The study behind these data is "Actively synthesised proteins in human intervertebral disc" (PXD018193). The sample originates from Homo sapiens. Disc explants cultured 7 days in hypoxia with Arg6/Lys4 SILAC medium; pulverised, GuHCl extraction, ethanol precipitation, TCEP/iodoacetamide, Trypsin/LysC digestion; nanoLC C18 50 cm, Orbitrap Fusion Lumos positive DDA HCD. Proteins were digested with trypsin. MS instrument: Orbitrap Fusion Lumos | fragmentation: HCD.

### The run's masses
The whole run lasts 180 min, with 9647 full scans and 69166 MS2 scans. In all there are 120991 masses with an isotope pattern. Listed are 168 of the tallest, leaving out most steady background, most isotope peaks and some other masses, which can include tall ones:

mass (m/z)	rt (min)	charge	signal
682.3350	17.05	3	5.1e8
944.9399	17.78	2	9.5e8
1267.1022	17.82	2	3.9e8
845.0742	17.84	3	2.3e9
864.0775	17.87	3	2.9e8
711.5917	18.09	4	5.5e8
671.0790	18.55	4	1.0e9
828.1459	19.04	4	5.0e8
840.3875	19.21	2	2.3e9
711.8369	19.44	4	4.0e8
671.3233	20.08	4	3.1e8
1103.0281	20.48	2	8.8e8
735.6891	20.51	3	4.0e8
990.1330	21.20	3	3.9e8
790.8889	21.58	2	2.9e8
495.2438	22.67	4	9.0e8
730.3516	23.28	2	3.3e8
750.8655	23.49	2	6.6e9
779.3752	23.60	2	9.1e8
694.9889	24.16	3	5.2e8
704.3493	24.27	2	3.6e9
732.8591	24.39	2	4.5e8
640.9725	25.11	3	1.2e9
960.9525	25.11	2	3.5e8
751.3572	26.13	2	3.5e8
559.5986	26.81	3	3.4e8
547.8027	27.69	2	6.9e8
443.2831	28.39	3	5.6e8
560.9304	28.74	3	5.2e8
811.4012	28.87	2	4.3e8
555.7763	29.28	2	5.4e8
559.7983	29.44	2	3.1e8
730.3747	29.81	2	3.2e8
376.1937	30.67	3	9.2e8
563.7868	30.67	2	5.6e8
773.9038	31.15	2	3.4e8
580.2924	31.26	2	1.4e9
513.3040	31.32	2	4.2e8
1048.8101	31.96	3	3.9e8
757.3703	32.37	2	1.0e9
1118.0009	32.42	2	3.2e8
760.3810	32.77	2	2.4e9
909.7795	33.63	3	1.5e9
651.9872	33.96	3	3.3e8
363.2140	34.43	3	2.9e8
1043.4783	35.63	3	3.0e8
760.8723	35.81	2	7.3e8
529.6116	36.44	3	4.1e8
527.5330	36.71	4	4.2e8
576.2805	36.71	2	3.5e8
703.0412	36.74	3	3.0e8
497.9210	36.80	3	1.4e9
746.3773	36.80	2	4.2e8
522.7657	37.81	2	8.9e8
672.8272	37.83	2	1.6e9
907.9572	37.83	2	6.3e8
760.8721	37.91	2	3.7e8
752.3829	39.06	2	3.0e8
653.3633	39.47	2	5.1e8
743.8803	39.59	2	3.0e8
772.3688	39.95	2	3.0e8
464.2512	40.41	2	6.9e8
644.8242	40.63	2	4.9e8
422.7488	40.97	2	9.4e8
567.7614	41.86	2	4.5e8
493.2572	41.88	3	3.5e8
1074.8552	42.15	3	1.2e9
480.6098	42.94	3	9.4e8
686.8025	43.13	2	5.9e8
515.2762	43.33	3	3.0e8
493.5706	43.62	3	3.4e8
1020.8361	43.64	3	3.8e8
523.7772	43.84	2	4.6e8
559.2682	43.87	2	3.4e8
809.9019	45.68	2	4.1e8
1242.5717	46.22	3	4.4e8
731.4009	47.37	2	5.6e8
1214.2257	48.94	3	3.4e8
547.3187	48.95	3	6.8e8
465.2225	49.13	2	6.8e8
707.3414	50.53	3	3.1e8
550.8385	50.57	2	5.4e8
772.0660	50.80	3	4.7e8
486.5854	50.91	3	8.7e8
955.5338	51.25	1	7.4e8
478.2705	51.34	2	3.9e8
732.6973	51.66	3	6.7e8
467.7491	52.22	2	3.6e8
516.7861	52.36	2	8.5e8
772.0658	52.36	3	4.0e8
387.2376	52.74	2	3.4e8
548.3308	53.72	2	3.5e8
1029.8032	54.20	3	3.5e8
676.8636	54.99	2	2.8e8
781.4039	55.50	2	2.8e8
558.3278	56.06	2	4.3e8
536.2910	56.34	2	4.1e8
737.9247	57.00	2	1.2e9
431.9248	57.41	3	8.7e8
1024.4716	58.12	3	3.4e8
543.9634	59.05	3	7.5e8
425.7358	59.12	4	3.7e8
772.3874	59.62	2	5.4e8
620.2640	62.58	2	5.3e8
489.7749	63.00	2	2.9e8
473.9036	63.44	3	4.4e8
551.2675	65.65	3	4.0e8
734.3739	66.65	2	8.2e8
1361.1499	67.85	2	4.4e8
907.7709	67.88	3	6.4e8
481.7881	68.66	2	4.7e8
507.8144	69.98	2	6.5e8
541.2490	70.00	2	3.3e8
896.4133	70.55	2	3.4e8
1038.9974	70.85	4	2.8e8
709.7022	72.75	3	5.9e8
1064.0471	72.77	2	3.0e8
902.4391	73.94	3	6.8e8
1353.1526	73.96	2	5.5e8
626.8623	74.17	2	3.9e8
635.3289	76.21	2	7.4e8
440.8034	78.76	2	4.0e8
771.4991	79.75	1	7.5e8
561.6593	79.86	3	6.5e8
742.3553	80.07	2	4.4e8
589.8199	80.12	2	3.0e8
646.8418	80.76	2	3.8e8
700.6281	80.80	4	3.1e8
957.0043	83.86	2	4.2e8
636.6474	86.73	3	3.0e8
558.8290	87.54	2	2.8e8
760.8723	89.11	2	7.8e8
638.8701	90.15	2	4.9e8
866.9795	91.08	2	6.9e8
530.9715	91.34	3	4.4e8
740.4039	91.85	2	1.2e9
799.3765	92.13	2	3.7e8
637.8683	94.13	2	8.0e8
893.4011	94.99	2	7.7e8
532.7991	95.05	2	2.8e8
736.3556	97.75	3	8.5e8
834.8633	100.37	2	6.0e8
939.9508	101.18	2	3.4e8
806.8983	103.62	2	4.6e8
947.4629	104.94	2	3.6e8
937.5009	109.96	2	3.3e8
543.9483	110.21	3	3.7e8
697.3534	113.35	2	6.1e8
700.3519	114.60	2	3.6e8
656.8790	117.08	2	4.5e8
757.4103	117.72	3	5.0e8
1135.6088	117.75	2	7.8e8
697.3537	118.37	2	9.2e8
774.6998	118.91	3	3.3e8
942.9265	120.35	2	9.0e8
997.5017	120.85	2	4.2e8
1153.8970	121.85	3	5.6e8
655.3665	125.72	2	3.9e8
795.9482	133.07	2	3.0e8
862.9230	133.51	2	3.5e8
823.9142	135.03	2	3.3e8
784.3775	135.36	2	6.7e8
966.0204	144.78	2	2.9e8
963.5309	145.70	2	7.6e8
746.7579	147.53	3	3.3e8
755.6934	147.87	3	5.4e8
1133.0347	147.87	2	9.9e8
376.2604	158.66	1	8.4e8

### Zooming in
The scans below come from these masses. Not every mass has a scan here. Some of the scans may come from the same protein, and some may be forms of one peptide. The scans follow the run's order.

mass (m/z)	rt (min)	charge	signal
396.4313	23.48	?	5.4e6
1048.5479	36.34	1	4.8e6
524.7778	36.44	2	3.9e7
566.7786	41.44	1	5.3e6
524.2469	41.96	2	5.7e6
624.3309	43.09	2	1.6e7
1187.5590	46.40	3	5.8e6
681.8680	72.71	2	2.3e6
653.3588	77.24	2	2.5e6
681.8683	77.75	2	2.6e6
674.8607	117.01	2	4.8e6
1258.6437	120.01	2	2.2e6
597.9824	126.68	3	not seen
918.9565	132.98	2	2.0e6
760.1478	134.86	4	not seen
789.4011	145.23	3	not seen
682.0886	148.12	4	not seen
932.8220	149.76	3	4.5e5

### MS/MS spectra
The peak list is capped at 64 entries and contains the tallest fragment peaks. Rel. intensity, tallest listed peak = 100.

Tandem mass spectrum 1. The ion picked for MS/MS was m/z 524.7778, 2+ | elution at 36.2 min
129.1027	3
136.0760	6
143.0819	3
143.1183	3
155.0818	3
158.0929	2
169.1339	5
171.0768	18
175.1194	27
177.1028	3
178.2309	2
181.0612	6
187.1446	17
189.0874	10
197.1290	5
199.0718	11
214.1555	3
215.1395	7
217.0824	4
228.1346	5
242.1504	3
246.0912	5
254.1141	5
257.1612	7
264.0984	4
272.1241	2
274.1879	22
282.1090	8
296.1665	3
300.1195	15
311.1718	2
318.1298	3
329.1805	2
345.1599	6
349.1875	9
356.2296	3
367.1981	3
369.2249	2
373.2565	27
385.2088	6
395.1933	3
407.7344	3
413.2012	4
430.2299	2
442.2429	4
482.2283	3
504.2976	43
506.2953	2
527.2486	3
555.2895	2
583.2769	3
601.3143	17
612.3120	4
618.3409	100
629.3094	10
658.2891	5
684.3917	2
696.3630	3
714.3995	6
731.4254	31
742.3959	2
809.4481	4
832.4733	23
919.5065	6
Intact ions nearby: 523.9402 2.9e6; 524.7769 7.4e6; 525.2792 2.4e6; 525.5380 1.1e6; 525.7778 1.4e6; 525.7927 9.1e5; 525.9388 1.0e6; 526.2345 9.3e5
Likeliest peptide: ESTLNMVVR
Match confidence: 0.99
Ion assignments:
129.1027	3	?
136.0760	6	?
143.0819	3	?
143.1183	3	?
155.0818	3	?
158.0929	2	y1-NH3
169.1339	5	?
171.0768	18	?
175.1194	27	y1
177.1028	3	?
178.2309	2	?
181.0612	6	?
187.1446	17	int(TL-CO)
189.0874	10	a2
197.1290	5	int(TL-H2O)
199.0718	11	b2-H2O
214.1555	3	?
215.1395	7	int(TL)
217.0824	4	b2
228.1346	5	int(LN)
242.1504	3	?
246.0912	5	int(NM)
254.1141	5	?
257.1612	7	y2-NH3
264.0984	4	?
272.1241	2	?
274.1879	22	y2
282.1090	8	?
296.1665	3	?
300.1195	15	b3-H2O
311.1718	2	int(TLN-H2O)
318.1298	3	b3
329.1805	2	int(TLN)
345.1599	6	int(NMV)
349.1875	9	?
356.2296	3	y3-NH3
367.1981	3	?
369.2249	2	?
373.2565	27	y3
385.2088	6	?
395.1933	3	?
407.7344	3	y7-H2O²⁺
413.2012	4	b4-H2O
430.2299	2	?
442.2429	4	?
482.2283	3	?
504.2976	43	y4
506.2953	2	?
527.2486	3	b5-H2O
555.2895	2	?
583.2769	3	?
601.3143	17	y5-NH3
612.3120	4	?
618.3409	100	y5
629.3094	10	?
658.2891	5	b6-H2O
684.3917	2	?
696.3630	3	?
714.3995	6	y6-NH3
731.4254	31	y6
742.3959	2	?
809.4481	4	?
832.4733	23	y7
919.5065	6	y8

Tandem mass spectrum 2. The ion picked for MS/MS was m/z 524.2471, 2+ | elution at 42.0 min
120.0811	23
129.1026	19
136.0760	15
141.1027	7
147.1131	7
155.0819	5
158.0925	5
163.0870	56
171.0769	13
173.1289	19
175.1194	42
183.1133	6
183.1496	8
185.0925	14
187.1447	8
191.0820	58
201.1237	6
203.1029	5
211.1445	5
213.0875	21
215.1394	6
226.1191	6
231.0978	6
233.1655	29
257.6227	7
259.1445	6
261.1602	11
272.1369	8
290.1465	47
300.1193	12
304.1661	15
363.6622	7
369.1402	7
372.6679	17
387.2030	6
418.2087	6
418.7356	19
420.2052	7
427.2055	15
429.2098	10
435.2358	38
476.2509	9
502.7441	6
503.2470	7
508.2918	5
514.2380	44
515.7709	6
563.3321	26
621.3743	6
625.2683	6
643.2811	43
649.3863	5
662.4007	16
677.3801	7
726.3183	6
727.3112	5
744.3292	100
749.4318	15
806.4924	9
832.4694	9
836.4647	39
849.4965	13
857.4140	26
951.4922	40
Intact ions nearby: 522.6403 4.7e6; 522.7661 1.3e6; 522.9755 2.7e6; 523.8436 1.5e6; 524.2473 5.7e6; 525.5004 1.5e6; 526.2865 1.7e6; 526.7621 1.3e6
Likeliest peptide: (+43.01)-FLTESHDR
Match confidence: 0.90
Ion assignments:
120.0811	23	F immonium
129.1026	19	?
136.0760	15	?
141.1027	7	?
147.1131	7	?
155.0819	5	?
158.0925	5	y1-NH3
163.0870	56	a1
171.0769	13	?
173.1289	19	?
175.1194	42	y1
183.1133	6	?
183.1496	8	?
185.0925	14	?
187.1447	8	int(LT-CO)
191.0820	58	b1
201.1237	6	?
203.1029	5	int(TE-CO)
211.1445	5	?
213.0875	21	int(TE-H2O)
215.1394	6	int(LT)
226.1191	6	?
231.0978	6	int(TE)
233.1655	29	?
257.6227	7	y4²⁺
259.1445	6	?
261.1602	11	?
272.1369	8	y2-H2O
290.1465	47	y2
300.1193	12	?
304.1661	15	b2
363.6622	7	y6-H2O²⁺
369.1402	7	?
372.6679	17	y6²⁺
387.2030	6	b3-H2O
418.2087	6	?
418.7356	19	?
420.2052	7	y7-H2O²⁺
427.2055	15	y3
429.2098	10	y7²⁺
435.2358	38	?
476.2509	9	?
502.7441	6	?
503.2470	7	?
508.2918	5	?
514.2380	44	y4
515.7709	6	?
563.3321	26	?
621.3743	6	?
625.2683	6	y5-H2O
643.2811	43	y5
649.3863	5	?
662.4007	16	?
677.3801	7	?
726.3183	6	y6-H2O
727.3112	5	?
744.3292	100	y6
749.4318	15	?
806.4924	9	?
832.4694	9	?
836.4647	39	?
849.4965	13	?
857.4140	26	y7
951.4922	40	?

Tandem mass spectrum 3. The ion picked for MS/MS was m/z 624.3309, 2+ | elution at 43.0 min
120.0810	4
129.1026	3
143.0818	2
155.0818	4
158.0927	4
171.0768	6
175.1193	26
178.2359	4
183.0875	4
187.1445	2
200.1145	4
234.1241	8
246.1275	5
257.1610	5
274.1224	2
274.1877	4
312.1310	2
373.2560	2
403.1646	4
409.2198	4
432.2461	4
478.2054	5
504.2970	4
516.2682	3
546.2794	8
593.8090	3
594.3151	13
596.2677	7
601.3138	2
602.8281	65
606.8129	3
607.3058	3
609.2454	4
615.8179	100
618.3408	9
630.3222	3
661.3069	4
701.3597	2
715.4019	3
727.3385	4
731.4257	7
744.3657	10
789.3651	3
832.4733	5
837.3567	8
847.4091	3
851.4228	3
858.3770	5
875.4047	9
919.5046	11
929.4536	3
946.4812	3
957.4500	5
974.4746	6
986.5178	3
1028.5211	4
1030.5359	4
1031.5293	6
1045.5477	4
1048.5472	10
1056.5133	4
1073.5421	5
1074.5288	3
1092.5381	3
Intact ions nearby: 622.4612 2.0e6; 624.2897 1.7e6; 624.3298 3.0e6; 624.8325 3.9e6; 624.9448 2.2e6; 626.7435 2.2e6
Compared with scan 1, the neutral mass is about 199.11 Da heavier. The peaks in common include that scan's y1, y2, y3, y4, y5, y6, y7 and y8.
Likeliest peptide: (+43.01)-RESTLNMVVR
Match confidence: 0.85
Ion assignments:
120.0810	4	?
129.1026	3	?
143.0818	2	?
155.0818	4	?
158.0927	4	y1-NH3
171.0768	6	?
175.1193	26	y1
178.2359	4	?
183.0875	4	?
187.1445	2	?
200.1145	4	b1
234.1241	8	?
246.1275	5	?
257.1610	5	y2-NH3
274.1224	2	?
274.1877	4	y2
312.1310	2	b2-NH3
373.2560	2	y3
403.1646	4	?
409.2198	4	?
432.2461	4	?
478.2054	5	?
504.2970	4	y4
516.2682	3	y9-NH3²⁺
546.2794	8	?
593.8090	3	?
594.3151	13	?
596.2677	7	?
601.3138	2	y5-NH3
602.8281	65	?
606.8129	3	?
607.3058	3	?
609.2454	4	?
615.8179	100	parent-NH3²⁺
618.3408	9	y5
630.3222	3	b5
661.3069	4	?
701.3597	2	?
715.4019	3	?
727.3385	4	b6-NH3
731.4257	7	y6
744.3657	10	b6
789.3651	3	?
832.4733	5	y7
837.3567	8	?
847.4091	3	a7
851.4228	3	?
858.3770	5	b7-NH3
875.4047	9	b7
919.5046	11	y8
929.4536	3	?
946.4812	3	a8
957.4500	5	b8-NH3
974.4746	6	b8
986.5178	3	?
1028.5211	4	?
1030.5359	4	y9-H2O
1031.5293	6	y9-NH3
1045.5477	4	a9
1048.5472	10	y9
1056.5133	4	b9-NH3
1073.5421	5	b9
1074.5288	3	?
1092.5381	3	?

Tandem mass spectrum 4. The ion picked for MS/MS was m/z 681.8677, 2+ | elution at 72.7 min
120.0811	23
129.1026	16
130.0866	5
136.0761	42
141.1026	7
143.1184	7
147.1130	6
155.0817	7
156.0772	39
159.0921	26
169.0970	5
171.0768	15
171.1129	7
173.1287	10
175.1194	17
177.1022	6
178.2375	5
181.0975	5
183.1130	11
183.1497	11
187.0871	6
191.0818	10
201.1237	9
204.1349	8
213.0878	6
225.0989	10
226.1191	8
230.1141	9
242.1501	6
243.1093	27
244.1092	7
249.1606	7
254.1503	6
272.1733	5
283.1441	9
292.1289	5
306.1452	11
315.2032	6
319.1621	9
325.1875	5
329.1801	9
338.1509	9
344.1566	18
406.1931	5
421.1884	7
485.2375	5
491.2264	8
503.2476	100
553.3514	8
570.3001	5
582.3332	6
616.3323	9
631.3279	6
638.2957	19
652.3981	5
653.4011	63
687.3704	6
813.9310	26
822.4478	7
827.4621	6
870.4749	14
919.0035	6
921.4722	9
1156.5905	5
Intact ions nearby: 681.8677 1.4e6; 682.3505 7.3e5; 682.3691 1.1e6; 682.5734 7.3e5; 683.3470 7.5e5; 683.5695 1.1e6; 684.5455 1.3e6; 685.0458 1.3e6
Likeliest peptide: VTAGISFAIPSD(+57.02)K
Match confidence: 0.75
Ion assignments:
120.0811	23	F immonium
129.1026	16	y1-H2O
130.0866	5	y1-NH3
136.0761	42	?
141.1026	7	?
143.1184	7	?
147.1130	6	y1
155.0817	7	?
156.0772	39	?
159.0921	26	?
169.0970	5	?
171.0768	15	?
171.1129	7	?
173.1287	10	a2
175.1194	17	?
177.1022	6	?
178.2375	5	?
181.0975	5	?
183.1130	11	b2-H2O
183.1497	11	?
187.0871	6	?
191.0818	10	?
201.1237	9	b2
204.1349	8	?
213.0878	6	?
225.0989	10	?
226.1191	8	?
230.1141	9	int(TAG)
242.1501	6	int(AGI)
243.1093	27	?
244.1092	7	?
249.1606	7	?
254.1503	6	b3-H2O
272.1733	5	?
283.1441	9	?
292.1289	5	?
306.1452	11	int(SFA)
315.2032	6	?
319.1621	9	y2
325.1875	5	?
329.1801	9	b4
338.1509	9	?
344.1566	18	?
406.1931	5	y3
421.1884	7	?
485.2375	5	y4-H2O
491.2264	8	?
503.2476	100	y4
553.3514	8	?
570.3001	5	?
582.3332	6	?
616.3323	9	y5
631.3279	6	?
638.2957	19	?
652.3981	5	?
653.4011	63	?
687.3704	6	y6
813.9310	26	?
822.4478	7	?
827.4621	6	?
870.4749	14	?
919.0035	6	?
921.4722	9	y8
1156.5905	5	?

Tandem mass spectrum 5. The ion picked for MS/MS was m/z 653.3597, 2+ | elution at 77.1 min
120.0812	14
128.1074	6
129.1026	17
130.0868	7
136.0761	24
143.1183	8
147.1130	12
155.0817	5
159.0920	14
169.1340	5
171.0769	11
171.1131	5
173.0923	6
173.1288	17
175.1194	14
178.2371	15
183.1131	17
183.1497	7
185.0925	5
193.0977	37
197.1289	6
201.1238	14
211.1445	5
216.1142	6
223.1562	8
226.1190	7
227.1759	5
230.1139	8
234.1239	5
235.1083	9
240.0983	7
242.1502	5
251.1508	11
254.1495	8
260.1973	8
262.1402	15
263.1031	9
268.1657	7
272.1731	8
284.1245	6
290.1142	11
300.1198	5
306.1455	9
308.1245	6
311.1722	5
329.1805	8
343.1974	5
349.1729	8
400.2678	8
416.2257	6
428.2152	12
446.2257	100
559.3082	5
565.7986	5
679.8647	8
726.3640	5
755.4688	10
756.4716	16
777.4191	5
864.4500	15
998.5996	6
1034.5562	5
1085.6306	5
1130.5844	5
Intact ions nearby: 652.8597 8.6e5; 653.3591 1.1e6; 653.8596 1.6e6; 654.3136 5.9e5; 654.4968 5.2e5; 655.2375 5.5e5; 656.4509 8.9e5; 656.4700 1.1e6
Likeliest peptide: VTAGISFAIPSDK
Match confidence: 0.99
Ion assignments:
120.0812	14	F immonium
128.1074	6	?
129.1026	17	y1-H2O
130.0868	7	y1-NH3
136.0761	24	?
143.1183	8	?
147.1130	12	y1
155.0817	5	?
159.0920	14	?
169.1340	5	?
171.0769	11	?
171.1131	5	?
173.0923	6	?
173.1288	17	a2
175.1194	14	?
178.2371	15	?
183.1131	17	b2-H2O
183.1497	7	?
185.0925	5	?
193.0977	37	?
197.1289	6	?
201.1238	14	b2
211.1445	5	?
216.1142	6	?
223.1562	8	?
226.1190	7	?
227.1759	5	?
230.1139	8	int(TAG)
234.1239	5	?
235.1083	9	?
240.0983	7	?
242.1502	5	int(AGI)
251.1508	11	?
254.1495	8	b3-H2O
260.1973	8	?
262.1402	15	y2
263.1031	9	?
268.1657	7	?
272.1731	8	?
284.1245	6	?
290.1142	11	?
300.1198	5	int(PSD)
306.1455	9	int(SFA)
308.1245	6	?
311.1722	5	b4-H2O
329.1805	8	b4
343.1974	5	int(TAGI)
349.1729	8	y3
400.2678	8	?
416.2257	6	?
428.2152	12	y4-H2O
446.2257	100	y4
559.3082	5	y5
565.7986	5	?
679.8647	8	?
726.3640	5	?
755.4688	10	?
756.4716	16	?
777.4191	5	y7
864.4500	15	y8
998.5996	6	?
1034.5562	5	y10
1085.6306	5	?
1130.5844	5	?

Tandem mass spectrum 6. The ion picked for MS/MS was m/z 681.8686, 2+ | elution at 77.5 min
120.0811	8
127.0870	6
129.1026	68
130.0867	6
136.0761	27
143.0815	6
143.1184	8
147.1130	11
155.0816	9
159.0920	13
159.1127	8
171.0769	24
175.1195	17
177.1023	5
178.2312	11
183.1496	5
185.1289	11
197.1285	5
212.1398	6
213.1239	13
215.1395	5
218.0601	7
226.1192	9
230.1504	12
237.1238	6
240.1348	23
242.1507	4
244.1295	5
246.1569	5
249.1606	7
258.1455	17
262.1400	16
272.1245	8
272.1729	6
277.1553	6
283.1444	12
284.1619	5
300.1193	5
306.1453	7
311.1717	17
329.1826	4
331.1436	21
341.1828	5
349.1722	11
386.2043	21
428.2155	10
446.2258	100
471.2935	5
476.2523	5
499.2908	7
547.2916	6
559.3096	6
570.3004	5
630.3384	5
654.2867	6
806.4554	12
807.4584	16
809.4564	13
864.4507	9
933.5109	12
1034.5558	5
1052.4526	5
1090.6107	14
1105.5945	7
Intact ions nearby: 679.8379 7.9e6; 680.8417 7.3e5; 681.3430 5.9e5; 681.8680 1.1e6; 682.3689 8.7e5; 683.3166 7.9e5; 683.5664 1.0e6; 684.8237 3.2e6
Compared with scan 5, the neutral mass is about 57.02 Da heavier. Shared peaks include that scan's y1, y2, y3, y4, y5, y8 and y10. Shifted by that mass: scan 5's b2 to 258.1455, b4 to 386.2043.
Likeliest peptide: (+57.02)-VTAGISFAIPSDK
Match confidence: 0.75
Ion assignments:
120.0811	8	F immonium
127.0870	6	?
129.1026	68	a1
130.0867	6	y1-NH3
136.0761	27	?
143.0815	6	?
143.1184	8	?
147.1130	11	y1
155.0816	9	?
159.0920	13	?
159.1127	8	?
171.0769	24	?
175.1195	17	?
177.1023	5	?
178.2312	11	?
183.1496	5	?
185.1289	11	int(AI)
197.1285	5	?
212.1398	6	?
213.1239	13	?
215.1395	5	?
218.0601	7	?
226.1192	9	?
230.1504	12	a2
237.1238	6	?
240.1348	23	b2-H2O
242.1507	4	int(AGI)
244.1295	5	y2-H2O
246.1569	5	?
249.1606	7	?
258.1455	17	b2
262.1400	16	y2
272.1245	8	?
272.1729	6	?
277.1553	6	?
283.1444	12	?
284.1619	5	?
300.1193	5	int(PSD)
306.1453	7	int(SFA)
311.1717	17	b3-H2O
329.1826	4	b3
331.1436	21	?
341.1828	5	?
349.1722	11	y3
386.2043	21	b4
428.2155	10	y4-H2O
446.2258	100	y4
471.2935	5	a5
476.2523	5	?
499.2908	7	b5
547.2916	6	?
559.3096	6	y5
570.3004	5	?
630.3384	5	?
654.2867	6	?
806.4554	12	?
807.4584	16	?
809.4564	13	?
864.4507	9	y8
933.5109	12	?
1034.5558	5	y10
1052.4526	5	?
1090.6107	14	?
1105.5945	7	y11

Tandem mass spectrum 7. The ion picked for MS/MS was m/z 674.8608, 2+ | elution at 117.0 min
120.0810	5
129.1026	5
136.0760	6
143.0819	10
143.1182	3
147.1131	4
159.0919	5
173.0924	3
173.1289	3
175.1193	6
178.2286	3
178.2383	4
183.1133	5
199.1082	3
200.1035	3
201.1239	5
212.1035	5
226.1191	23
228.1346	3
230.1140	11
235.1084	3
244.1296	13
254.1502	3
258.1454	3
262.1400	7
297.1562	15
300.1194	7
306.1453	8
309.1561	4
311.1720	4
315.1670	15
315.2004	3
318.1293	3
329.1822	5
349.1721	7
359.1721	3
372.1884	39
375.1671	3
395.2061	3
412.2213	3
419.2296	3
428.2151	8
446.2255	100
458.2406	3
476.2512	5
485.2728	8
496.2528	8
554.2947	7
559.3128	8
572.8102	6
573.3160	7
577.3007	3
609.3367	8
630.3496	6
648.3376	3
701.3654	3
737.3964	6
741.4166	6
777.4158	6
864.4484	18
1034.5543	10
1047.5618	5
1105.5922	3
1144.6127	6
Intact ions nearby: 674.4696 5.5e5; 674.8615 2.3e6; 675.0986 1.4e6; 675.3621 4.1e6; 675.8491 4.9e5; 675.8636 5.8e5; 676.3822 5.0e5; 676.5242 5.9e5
Against scan 5, the neutral mass is about 43.00 Da heavier. The peaks in common include that scan's y1, y2, y3, y4, y5, y7, y8 and y10. Shifted by that mass: that scan's b2 to 244.1296, b4 to 372.1884.
Likeliest peptide: (+43.01)-VTAGISFAIPSDK
Match confidence: 0.90
Ion assignments:
120.0810	5	F immonium
129.1026	5	y1-H2O
136.0760	6	?
143.0819	10	b1
143.1182	3	?
147.1131	4	y1
159.0919	5	?
173.0924	3	int(TA)
173.1289	3	int(IS-CO)
175.1193	6	?
178.2286	3	?
178.2383	4	?
183.1133	5	int(IS-H2O)
199.1082	3	?
200.1035	3	?
201.1239	5	int(IS)
212.1035	5	int(TAG-H2O)
226.1191	23	b2-H2O
228.1346	3	?
230.1140	11	int(TAG)
235.1084	3	int(SF)
244.1296	13	b2
254.1502	3	?
258.1454	3	int(GIS)
262.1400	7	y2
297.1562	15	b3-H2O
300.1194	7	int(PSD)
306.1453	8	int(SFA)
309.1561	4	?
311.1720	4	?
315.1670	15	b3
315.2004	3	?
318.1293	3	?
329.1822	5	int(AGIS)
349.1721	7	y3
359.1721	3	?
372.1884	39	b4
375.1671	3	?
395.2061	3	?
412.2213	3	?
419.2296	3	int(ISFA)
428.2151	8	y4-H2O
446.2255	100	y4
458.2406	3	?
476.2512	5	?
485.2728	8	b5
496.2528	8	?
554.2947	7	b6-H2O
559.3128	8	y5
572.8102	6	?
573.3160	7	?
577.3007	3	?
609.3367	8	?
630.3496	6	y6
648.3376	3	?
701.3654	3	b7-H2O
737.3964	6	?
741.4166	6	?
777.4158	6	y7
864.4484	18	y8
1034.5543	10	y10
1047.5618	5	?
1105.5922	3	y11
1144.6127	6	?

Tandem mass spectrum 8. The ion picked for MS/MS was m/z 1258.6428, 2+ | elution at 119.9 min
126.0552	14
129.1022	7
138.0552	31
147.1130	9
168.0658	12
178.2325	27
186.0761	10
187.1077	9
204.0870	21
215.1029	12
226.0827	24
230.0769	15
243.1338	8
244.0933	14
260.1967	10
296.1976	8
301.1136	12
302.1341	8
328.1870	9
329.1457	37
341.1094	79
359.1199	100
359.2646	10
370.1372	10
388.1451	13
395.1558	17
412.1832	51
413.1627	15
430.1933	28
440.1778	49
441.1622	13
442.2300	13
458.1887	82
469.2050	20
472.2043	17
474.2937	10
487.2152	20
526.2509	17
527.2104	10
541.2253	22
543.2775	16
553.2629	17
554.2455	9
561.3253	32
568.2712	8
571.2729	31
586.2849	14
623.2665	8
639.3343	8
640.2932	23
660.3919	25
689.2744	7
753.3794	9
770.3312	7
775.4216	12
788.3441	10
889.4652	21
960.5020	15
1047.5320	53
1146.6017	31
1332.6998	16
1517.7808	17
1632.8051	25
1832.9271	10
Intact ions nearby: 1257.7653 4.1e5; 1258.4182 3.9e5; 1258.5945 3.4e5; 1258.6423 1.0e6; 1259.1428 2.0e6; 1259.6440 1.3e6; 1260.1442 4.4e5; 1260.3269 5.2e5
Likeliest peptide: ENDVIISIN(+0.98)GQSVVSANDVSDVIK
Match confidence: 0.99
Ion assignments:
126.0552	14	?
129.1022	7	y1-H2O
138.0552	31	?
147.1130	9	y1
168.0658	12	?
178.2325	27	?
186.0761	10	?
187.1077	9	int(SV)
204.0870	21	?
215.1029	12	int(DV)
226.0827	24	b2-H2O
230.0769	15	int(ND)
243.1338	8	?
244.0933	14	b2
260.1967	10	y2
296.1976	8	?
301.1136	12	int(N(+0.98)GQ)
302.1341	8	int(DVS)
328.1870	9	int(DVI)
329.1457	37	int(NDV)
341.1094	79	b3-H2O
359.1199	100	b3
359.2646	10	y3
370.1372	10	?
388.1451	13	int(N(+0.98)GQS)
395.1558	17	?
412.1832	51	?
413.1627	15	?
430.1933	28	a4
440.1778	49	b4-H2O
441.1622	13	b4-NH3
442.2300	13	int(NDVI)
458.1887	82	b4
469.2050	20	?
472.2043	17	?
474.2937	10	y4
487.2152	20	?
526.2509	17	?
527.2104	10	?
541.2253	22	?
543.2775	16	a5
553.2629	17	b5-H2O
554.2455	9	b5-NH3
561.3253	32	y5
568.2712	8	?
571.2729	31	b5
586.2849	14	?
623.2665	8	?
639.3343	8	?
640.2932	23	?
660.3919	25	y6
689.2744	7	?
753.3794	9	b7-H2O
770.3312	7	?
775.4216	12	y7
788.3441	10	?
889.4652	21	y8
960.5020	15	y9
1047.5320	53	y10
1146.6017	31	y11
1332.6998	16	y13
1517.7808	17	y15
1632.8051	25	y16
1832.9271	10	y18

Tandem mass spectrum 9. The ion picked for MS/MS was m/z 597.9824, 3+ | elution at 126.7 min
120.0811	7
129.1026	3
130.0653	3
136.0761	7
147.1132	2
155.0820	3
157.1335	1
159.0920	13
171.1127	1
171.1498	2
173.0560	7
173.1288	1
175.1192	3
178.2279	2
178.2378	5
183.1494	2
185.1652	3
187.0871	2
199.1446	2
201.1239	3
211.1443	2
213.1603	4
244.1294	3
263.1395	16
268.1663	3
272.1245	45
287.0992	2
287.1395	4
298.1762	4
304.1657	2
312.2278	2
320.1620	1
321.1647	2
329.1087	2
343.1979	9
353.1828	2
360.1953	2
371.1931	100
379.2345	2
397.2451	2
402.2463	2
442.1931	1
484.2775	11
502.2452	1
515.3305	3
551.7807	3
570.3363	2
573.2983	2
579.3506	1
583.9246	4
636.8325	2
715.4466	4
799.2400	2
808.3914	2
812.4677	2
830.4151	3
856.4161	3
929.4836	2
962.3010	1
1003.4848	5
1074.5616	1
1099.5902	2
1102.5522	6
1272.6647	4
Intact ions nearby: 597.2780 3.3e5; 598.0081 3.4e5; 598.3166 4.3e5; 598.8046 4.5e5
Likeliest peptide: SSELRPGEFVVAIGSPF
Match confidence: 0.90
Ion assignments:
120.0811	7	F immonium
129.1026	3	?
130.0653	3	?
136.0761	7	?
147.1132	2	?
155.0820	3	?
157.1335	1	?
159.0920	13	?
171.1127	1	?
171.1498	2	?
173.0560	7	?
173.1288	1	?
175.1192	3	?
178.2279	2	?
178.2378	5	?
183.1494	2	?
185.1652	3	?
187.0871	2	?
199.1446	2	?
201.1239	3	?
211.1443	2	?
213.1603	4	?
244.1294	3	?
263.1395	16	y2
268.1663	3	?
272.1245	45	?
287.0992	2	?
287.1395	4	?
298.1762	4	?
304.1657	2	?
312.2278	2	?
320.1620	1	?
321.1647	2	?
329.1087	2	?
343.1979	9	?
353.1828	2	?
360.1953	2	?
371.1931	100	?
379.2345	2	?
397.2451	2	?
402.2463	2	?
442.1931	1	?
484.2775	11	?
502.2452	1	b9²⁺
515.3305	3	?
551.7807	3	b10²⁺
570.3363	2	?
573.2983	2	b5
579.3506	1	?
583.9246	4	?
636.8325	2	b12²⁺
715.4466	4	?
799.2400	2	?
808.3914	2	?
812.4677	2	?
830.4151	3	?
856.4161	3	b8
929.4836	2	?
962.3010	1	?
1003.4848	5	b9
1074.5616	1	a10
1099.5902	2	?
1102.5522	6	b10
1272.6647	4	b12

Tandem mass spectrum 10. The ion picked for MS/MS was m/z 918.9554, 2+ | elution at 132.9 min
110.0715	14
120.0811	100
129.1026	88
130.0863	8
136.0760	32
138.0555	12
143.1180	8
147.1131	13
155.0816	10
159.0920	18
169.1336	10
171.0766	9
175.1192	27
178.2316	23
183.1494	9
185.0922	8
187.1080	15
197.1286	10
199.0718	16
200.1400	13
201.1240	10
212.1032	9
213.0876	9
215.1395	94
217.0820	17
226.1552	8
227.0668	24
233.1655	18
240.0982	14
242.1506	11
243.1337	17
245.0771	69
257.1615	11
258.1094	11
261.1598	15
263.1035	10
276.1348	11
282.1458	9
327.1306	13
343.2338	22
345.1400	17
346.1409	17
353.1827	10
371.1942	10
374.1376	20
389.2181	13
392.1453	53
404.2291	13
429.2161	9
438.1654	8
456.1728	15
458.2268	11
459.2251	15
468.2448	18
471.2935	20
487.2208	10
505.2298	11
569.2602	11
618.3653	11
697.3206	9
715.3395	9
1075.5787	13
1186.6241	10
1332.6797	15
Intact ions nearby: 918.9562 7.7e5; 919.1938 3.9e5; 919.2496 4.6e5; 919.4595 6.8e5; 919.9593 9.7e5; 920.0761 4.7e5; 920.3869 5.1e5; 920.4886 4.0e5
Likeliest peptide: EDFLEQSEQLFGAKPV
Match confidence: 0.99
Ion assignments:
110.0715	14	?
120.0811	100	F immonium
129.1026	88	?
130.0863	8	?
136.0760	32	?
138.0555	12	?
143.1180	8	?
147.1131	13	?
155.0816	10	?
159.0920	18	?
169.1336	10	?
171.0766	9	?
175.1192	27	?
178.2316	23	?
183.1494	9	?
185.0922	8	?
187.1080	15	?
197.1286	10	y2-H2O
199.0718	16	?
200.1400	13	int(AK)
201.1240	10	?
212.1032	9	?
213.0876	9	?
215.1395	94	y2
217.0820	17	a2
226.1552	8	int(KP)
227.0668	24	b2-H2O
233.1655	18	int(FL-CO)
240.0982	14	int(EQ-H2O)
242.1506	11	int(QL)
243.1337	17	int(LE)
245.0771	69	b2
257.1615	11	int(GAK)
258.1094	11	int(EQ)
261.1598	15	int(FL)
263.1035	10	int(DF)
276.1348	11	int(FGA)
282.1458	9	?
327.1306	13	int(EQS-H2O)
343.2338	22	y3
345.1400	17	int(EQS)
346.1409	17	?
353.1827	10	int(LEQ-H2O)
371.1942	10	int(LEQ)
374.1376	20	b3-H2O
389.2181	13	int(QLF)
392.1453	53	b3
404.2291	13	int(FGAK)
429.2161	9	?
438.1654	8	?
456.1728	15	?
458.2268	11	int(LEQS)
459.2251	15	?
468.2448	18	?
471.2935	20	y5
487.2208	10	b4-H2O
505.2298	11	b4
569.2602	11	?
618.3653	11	y6
697.3206	9	?
715.3395	9	?
1075.5787	13	y10
1186.6241	10	?
1332.6797	15	y12

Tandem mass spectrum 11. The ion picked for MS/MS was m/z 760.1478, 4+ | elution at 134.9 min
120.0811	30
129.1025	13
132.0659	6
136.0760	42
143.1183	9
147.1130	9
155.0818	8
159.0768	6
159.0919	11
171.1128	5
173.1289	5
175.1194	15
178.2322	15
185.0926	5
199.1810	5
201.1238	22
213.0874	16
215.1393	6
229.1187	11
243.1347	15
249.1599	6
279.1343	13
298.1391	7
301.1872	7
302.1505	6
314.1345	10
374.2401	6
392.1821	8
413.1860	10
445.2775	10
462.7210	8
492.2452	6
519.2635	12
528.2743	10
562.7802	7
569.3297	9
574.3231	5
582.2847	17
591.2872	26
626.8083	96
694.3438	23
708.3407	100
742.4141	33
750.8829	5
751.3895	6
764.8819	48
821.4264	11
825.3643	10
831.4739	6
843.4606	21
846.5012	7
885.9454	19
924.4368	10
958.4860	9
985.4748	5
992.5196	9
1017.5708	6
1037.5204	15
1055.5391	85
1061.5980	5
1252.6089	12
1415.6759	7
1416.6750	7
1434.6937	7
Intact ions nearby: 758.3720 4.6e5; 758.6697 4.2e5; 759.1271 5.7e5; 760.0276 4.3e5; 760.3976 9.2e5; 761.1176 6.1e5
Likeliest peptide: H(+57.02)RDFPDVISGAYIIEVIPDTPAEAGGLK
Match confidence: 0.40
Not ruled out: (+57.02)-HRDFPDVISGAYIIEVIPDTPAEAGGLK 0.10; HRD(+57.02)FPDVISGAYIIEVIPDTPAEAGGLK 0.05; HRDFPD(+57.02)VISGAYIIEVIPDTPAEAGGLK 0.05
The site of the modification is ambiguous.
Ion assignments (top candidate):
120.0811	30	F immonium
129.1025	13	y1-H2O
132.0659	6	?
136.0760	42	Y immonium
143.1183	9	int(GL-CO)
147.1130	9	y1
155.0818	8	?
159.0768	6	?
159.0919	11	?
171.1128	5	int(GL)
173.1289	5	int(IS-CO)
175.1194	15	?
178.2322	15	?
185.0926	5	int(PD-CO)
199.1810	5	?
201.1238	22	int(IS)
213.0874	16	int(PD)
215.1393	6	int(IE-CO)
229.1187	11	int(EV)
243.1347	15	int(IE)
249.1599	6	?
279.1343	13	?
298.1391	7	b4-H2O²⁺
301.1872	7	?
302.1505	6	?
314.1345	10	int(PDT)
374.2401	6	y4
392.1821	8	?
413.1860	10	b6²⁺
445.2775	10	y5
462.7210	8	b7²⁺
492.2452	6	?
519.2635	12	b8²⁺
528.2743	10	y11²⁺
562.7802	7	b9²⁺
569.3297	9	?
574.3231	5	y6
582.2847	17	b10-H2O²⁺
591.2872	26	b10²⁺
626.8083	96	b11²⁺
694.3438	23	?
708.3407	100	b12²⁺
742.4141	33	y8
750.8829	5	?
751.3895	6	?
764.8819	48	b13²⁺
821.4264	11	b14²⁺
825.3643	10	b6
831.4739	6	?
843.4606	21	y9
846.5012	7	?
885.9454	19	b15²⁺
924.4368	10	b7
958.4860	9	y10
985.4748	5	?
992.5196	9	y20-NH3²⁺
1017.5708	6	?
1037.5204	15	b8
1055.5391	85	y11
1061.5980	5	?
1252.6089	12	b11
1415.6759	7	b12
1416.6750	7	b12 13C
1434.6937	7	?

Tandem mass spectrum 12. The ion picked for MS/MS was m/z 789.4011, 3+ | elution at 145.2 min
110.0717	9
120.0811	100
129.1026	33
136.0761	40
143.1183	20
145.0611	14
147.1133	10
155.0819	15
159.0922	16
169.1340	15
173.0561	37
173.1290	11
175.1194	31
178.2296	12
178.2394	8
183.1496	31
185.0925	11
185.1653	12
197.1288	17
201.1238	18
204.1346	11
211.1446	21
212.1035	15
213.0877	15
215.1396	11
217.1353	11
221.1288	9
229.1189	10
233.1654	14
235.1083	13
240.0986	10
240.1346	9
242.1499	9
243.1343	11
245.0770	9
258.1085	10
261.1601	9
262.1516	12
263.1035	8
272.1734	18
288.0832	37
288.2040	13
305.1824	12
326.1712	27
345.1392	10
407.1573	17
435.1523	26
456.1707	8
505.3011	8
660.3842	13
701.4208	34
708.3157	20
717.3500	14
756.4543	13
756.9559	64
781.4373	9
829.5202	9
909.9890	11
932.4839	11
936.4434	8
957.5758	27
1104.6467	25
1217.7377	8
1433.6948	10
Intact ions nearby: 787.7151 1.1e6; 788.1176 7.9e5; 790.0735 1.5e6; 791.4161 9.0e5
Likeliest peptide: (+43.01)-EDFLEQSEQLFGAKPVSLTGK
Match confidence: 0.90
Ion assignments:
110.0717	9	?
120.0811	100	F immonium
129.1026	33	y1-H2O
136.0761	40	?
143.1183	20	?
145.0611	14	a1
147.1133	10	y1
155.0819	15	?
159.0922	16	?
169.1340	15	?
173.0561	37	b1
173.1290	11	?
175.1194	31	?
178.2296	12	?
178.2394	8	?
183.1496	31	?
185.0925	11	?
185.1653	12	?
197.1288	17	?
201.1238	18	y4-NH3²⁺
204.1346	11	y2
211.1446	21	?
212.1035	15	?
213.0877	15	?
215.1396	11	?
217.1353	11	?
221.1288	9	?
229.1189	10	?
233.1654	14	?
235.1083	13	?
240.0986	10	?
240.1346	9	?
242.1499	9	?
243.1343	11	?
245.0770	9	?
258.1085	10	?
261.1601	9	?
262.1516	12	?
263.1035	8	?
272.1734	18	?
288.0832	37	b2
288.2040	13	?
305.1824	12	y3
326.1712	27	?
345.1392	10	int(EQS)
407.1573	17	a3
435.1523	26	b3
456.1707	8	?
505.3011	8	y5
660.3842	13	?
701.4208	34	y7
708.3157	20	?
717.3500	14	?
756.4543	13	?
756.9559	64	?
781.4373	9	y15²⁺
829.5202	9	y8
909.9890	11	y17²⁺
932.4839	11	?
936.4434	8	?
957.5758	27	y10
1104.6467	25	y11
1217.7377	8	y12
1433.6948	10	?

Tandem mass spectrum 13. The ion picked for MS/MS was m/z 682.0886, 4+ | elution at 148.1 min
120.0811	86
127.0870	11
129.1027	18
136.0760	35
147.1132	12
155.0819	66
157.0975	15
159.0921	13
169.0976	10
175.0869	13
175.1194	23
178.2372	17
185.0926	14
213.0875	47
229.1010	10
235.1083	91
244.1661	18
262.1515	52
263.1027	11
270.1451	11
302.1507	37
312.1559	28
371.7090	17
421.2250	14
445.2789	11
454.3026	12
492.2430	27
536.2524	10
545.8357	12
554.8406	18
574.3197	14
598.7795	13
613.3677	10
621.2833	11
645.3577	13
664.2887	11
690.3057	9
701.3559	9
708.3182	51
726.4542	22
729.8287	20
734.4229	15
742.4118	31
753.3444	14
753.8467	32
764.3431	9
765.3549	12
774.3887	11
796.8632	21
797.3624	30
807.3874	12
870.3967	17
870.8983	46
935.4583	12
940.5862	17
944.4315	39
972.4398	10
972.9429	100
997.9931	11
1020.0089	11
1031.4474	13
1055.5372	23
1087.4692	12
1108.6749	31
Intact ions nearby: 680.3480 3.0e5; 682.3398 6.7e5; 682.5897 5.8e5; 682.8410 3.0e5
Likeliest peptide: DFPDVISGAYIIEVIPDTPAEAGGLK with a calcium ion in place of two protons (+37.947 Da) (unlocalised)
Match confidence: 0.40
Ion assignments:
120.0811	86	F immonium
127.0870	11	?
129.1027	18	y1-H2O
136.0760	35	Y immonium
147.1132	12	y1
155.0819	66	?
157.0975	15	?
159.0921	13	?
169.0976	10	?
175.0869	13	?
175.1194	23	?
178.2372	17	?
185.0926	14	?
213.0875	47	?
229.1010	10	?
235.1083	91	a2
244.1661	18	?
262.1515	52	?
263.1027	11	b2
270.1451	11	int(TPA)
302.1507	37	?
312.1559	28	int(PDV)
371.7090	17	y8²⁺
421.2250	14	?
445.2789	11	y5
454.3026	12	?
492.2430	27	?
536.2524	10	?
545.8357	12	?
554.8406	18	?
574.3197	14	y6
598.7795	13	?
613.3677	10	?
621.2833	11	?
645.3577	13	y7
664.2887	11	?
690.3057	9	?
701.3559	9	?
708.3182	51	?
726.4542	22	?
729.8287	20	?
734.4229	15	?
742.4118	31	y8
753.3444	14	?
753.8467	32	?
764.3431	9	?
765.3549	12	?
774.3887	11	y15²⁺
796.8632	21	?
797.3624	30	?
807.3874	12	?
870.3967	17	?
870.8983	46	?
935.4583	12	?
940.5862	17	?
944.4315	39	?
972.4398	10	?
972.9429	100	?
997.9931	11	?
1020.0089	11	y20²⁺
1031.4474	13	?
1055.5372	23	y11
1087.4692	12	?
1108.6749	31	?

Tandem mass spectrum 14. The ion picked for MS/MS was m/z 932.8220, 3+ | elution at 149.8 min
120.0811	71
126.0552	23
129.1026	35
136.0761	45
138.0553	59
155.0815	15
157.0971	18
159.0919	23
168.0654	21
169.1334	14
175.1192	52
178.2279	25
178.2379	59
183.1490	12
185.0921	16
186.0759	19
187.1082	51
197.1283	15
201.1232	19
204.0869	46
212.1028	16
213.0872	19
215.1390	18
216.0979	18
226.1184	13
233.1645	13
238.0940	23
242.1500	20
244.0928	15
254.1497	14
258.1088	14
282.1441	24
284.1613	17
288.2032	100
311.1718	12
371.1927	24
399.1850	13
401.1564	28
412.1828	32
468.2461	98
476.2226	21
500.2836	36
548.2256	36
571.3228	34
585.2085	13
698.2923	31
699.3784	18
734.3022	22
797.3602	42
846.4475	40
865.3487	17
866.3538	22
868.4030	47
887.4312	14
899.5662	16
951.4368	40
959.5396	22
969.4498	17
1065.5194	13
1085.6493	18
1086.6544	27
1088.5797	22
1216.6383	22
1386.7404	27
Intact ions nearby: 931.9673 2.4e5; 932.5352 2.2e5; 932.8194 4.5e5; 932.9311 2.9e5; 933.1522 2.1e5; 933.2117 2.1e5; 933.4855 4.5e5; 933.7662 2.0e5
Likeliest peptide: (+57.02)-HQM(+15.99)DLVATLSQLGLQELFQAPDLR
Match confidence: 0.65
Not ruled out: H(+57.02)QM(+15.99)DLVATLSQLGLQELFQAPDLR 0.10
The site of the modification is ambiguous.
Ion assignments (top candidate):
120.0811	71	F immonium
126.0552	23	?
129.1026	35	?
136.0761	45	?
138.0553	59	?
155.0815	15	?
157.0971	18	?
159.0919	23	?
168.0654	21	?
169.1334	14	?
175.1192	52	y1
178.2279	25	?
178.2379	59	?
183.1490	12	?
185.0921	16	?
186.0759	19	?
187.1082	51	?
197.1283	15	?
201.1232	19	?
204.0869	46	?
212.1028	16	?
213.0872	19	?
215.1390	18	?
216.0979	18	?
226.1184	13	?
233.1645	13	?
238.0940	23	?
242.1500	20	?
244.0928	15	?
254.1497	14	?
258.1088	14	?
282.1441	24	?
284.1613	17	?
288.2032	100	y2
311.1718	12	?
371.1927	24	int(LQE)
399.1850	13	b6²⁺
401.1564	28	?
412.1828	32	int(QAPD)
468.2461	98	?
476.2226	21	b8-H2O²⁺
500.2836	36	y4
548.2256	36	?
571.3228	34	y5
585.2085	13	b4
698.2923	31	b5
699.3784	18	y6
734.3022	22	?
797.3602	42	b6
846.4475	40	y7
865.3487	17	?
866.3538	22	?
868.4030	47	b7
887.4312	14	?
899.5662	16	?
951.4368	40	b8-H2O
959.5396	22	y8
969.4498	17	b8
1065.5194	13	b9-NH3
1085.6493	18	?
1086.6544	27	?
1088.5797	22	y9
1216.6383	22	y10
1386.7404	27	y12

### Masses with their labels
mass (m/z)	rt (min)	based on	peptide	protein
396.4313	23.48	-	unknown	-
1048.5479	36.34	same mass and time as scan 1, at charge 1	ESTLNMVVR	HTRA1
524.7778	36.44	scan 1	ESTLNMVVR	HTRA1
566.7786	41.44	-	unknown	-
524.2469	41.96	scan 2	(+43.01)-FLTESHDR	HTRA1
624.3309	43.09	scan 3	(+43.01)-RESTLNMVVR	HTRA1
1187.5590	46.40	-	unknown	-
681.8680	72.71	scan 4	VTAGISFAIPSD(+57.02)K (uncertain)	HTRA1, if the peptide is right
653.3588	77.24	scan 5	VTAGISFAIPSDK	HTRA1
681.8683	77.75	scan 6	(+57.02)-VTAGISFAIPSDK (uncertain)	HTRA1, if the peptide is right
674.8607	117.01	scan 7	(+43.01)-VTAGISFAIPSDK	HTRA1
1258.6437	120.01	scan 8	ENDVIISIN(+0.98)GQSVVSANDVSDVIK	HTRA1
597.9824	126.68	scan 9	SSELRPGEFVVAIGSPF	HTRA1
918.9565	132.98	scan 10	EDFLEQSEQLFGAKPV	SERPINF2
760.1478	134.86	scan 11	H(+57.02)RDFPDVISGAYIIEVIPDTPAEAGGLK (only a guess)	HTRA1, if the peptide is right
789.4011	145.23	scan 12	(+43.01)-EDFLEQSEQLFGAKPVSLTGK	SERPINF2
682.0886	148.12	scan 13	DFPDVISGAYIIEVIPDTPAEAGGLK, carrying a calcium ion in place of two protons (+37.947 Da) at an undetermined site (only a guess)	HTRA1, if the peptide is right
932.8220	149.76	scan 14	(+57.02)-HQM(+15.99)DLVATLSQLGLQELFQAPDLR (uncertain)	SERPINF2, if the peptide is right

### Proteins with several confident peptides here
- Scans 1, 2, 3, 5, 7, 8 and 9: 6 peptides of Serine protease HTRA1 (HTRA1, Q92743). These scans cover residues 270-286, 347-359, 363-370 and 430-463 of its 480 residues. Scans 4, 6, 11 and 13 may belong here too.
- Scans 10 and 12: 2 peptides of Alpha-2-antiplasmin (SERPINF2, P08697). These scans cover residues 176-196 of its 491 residues. Scan 14 may belong here too.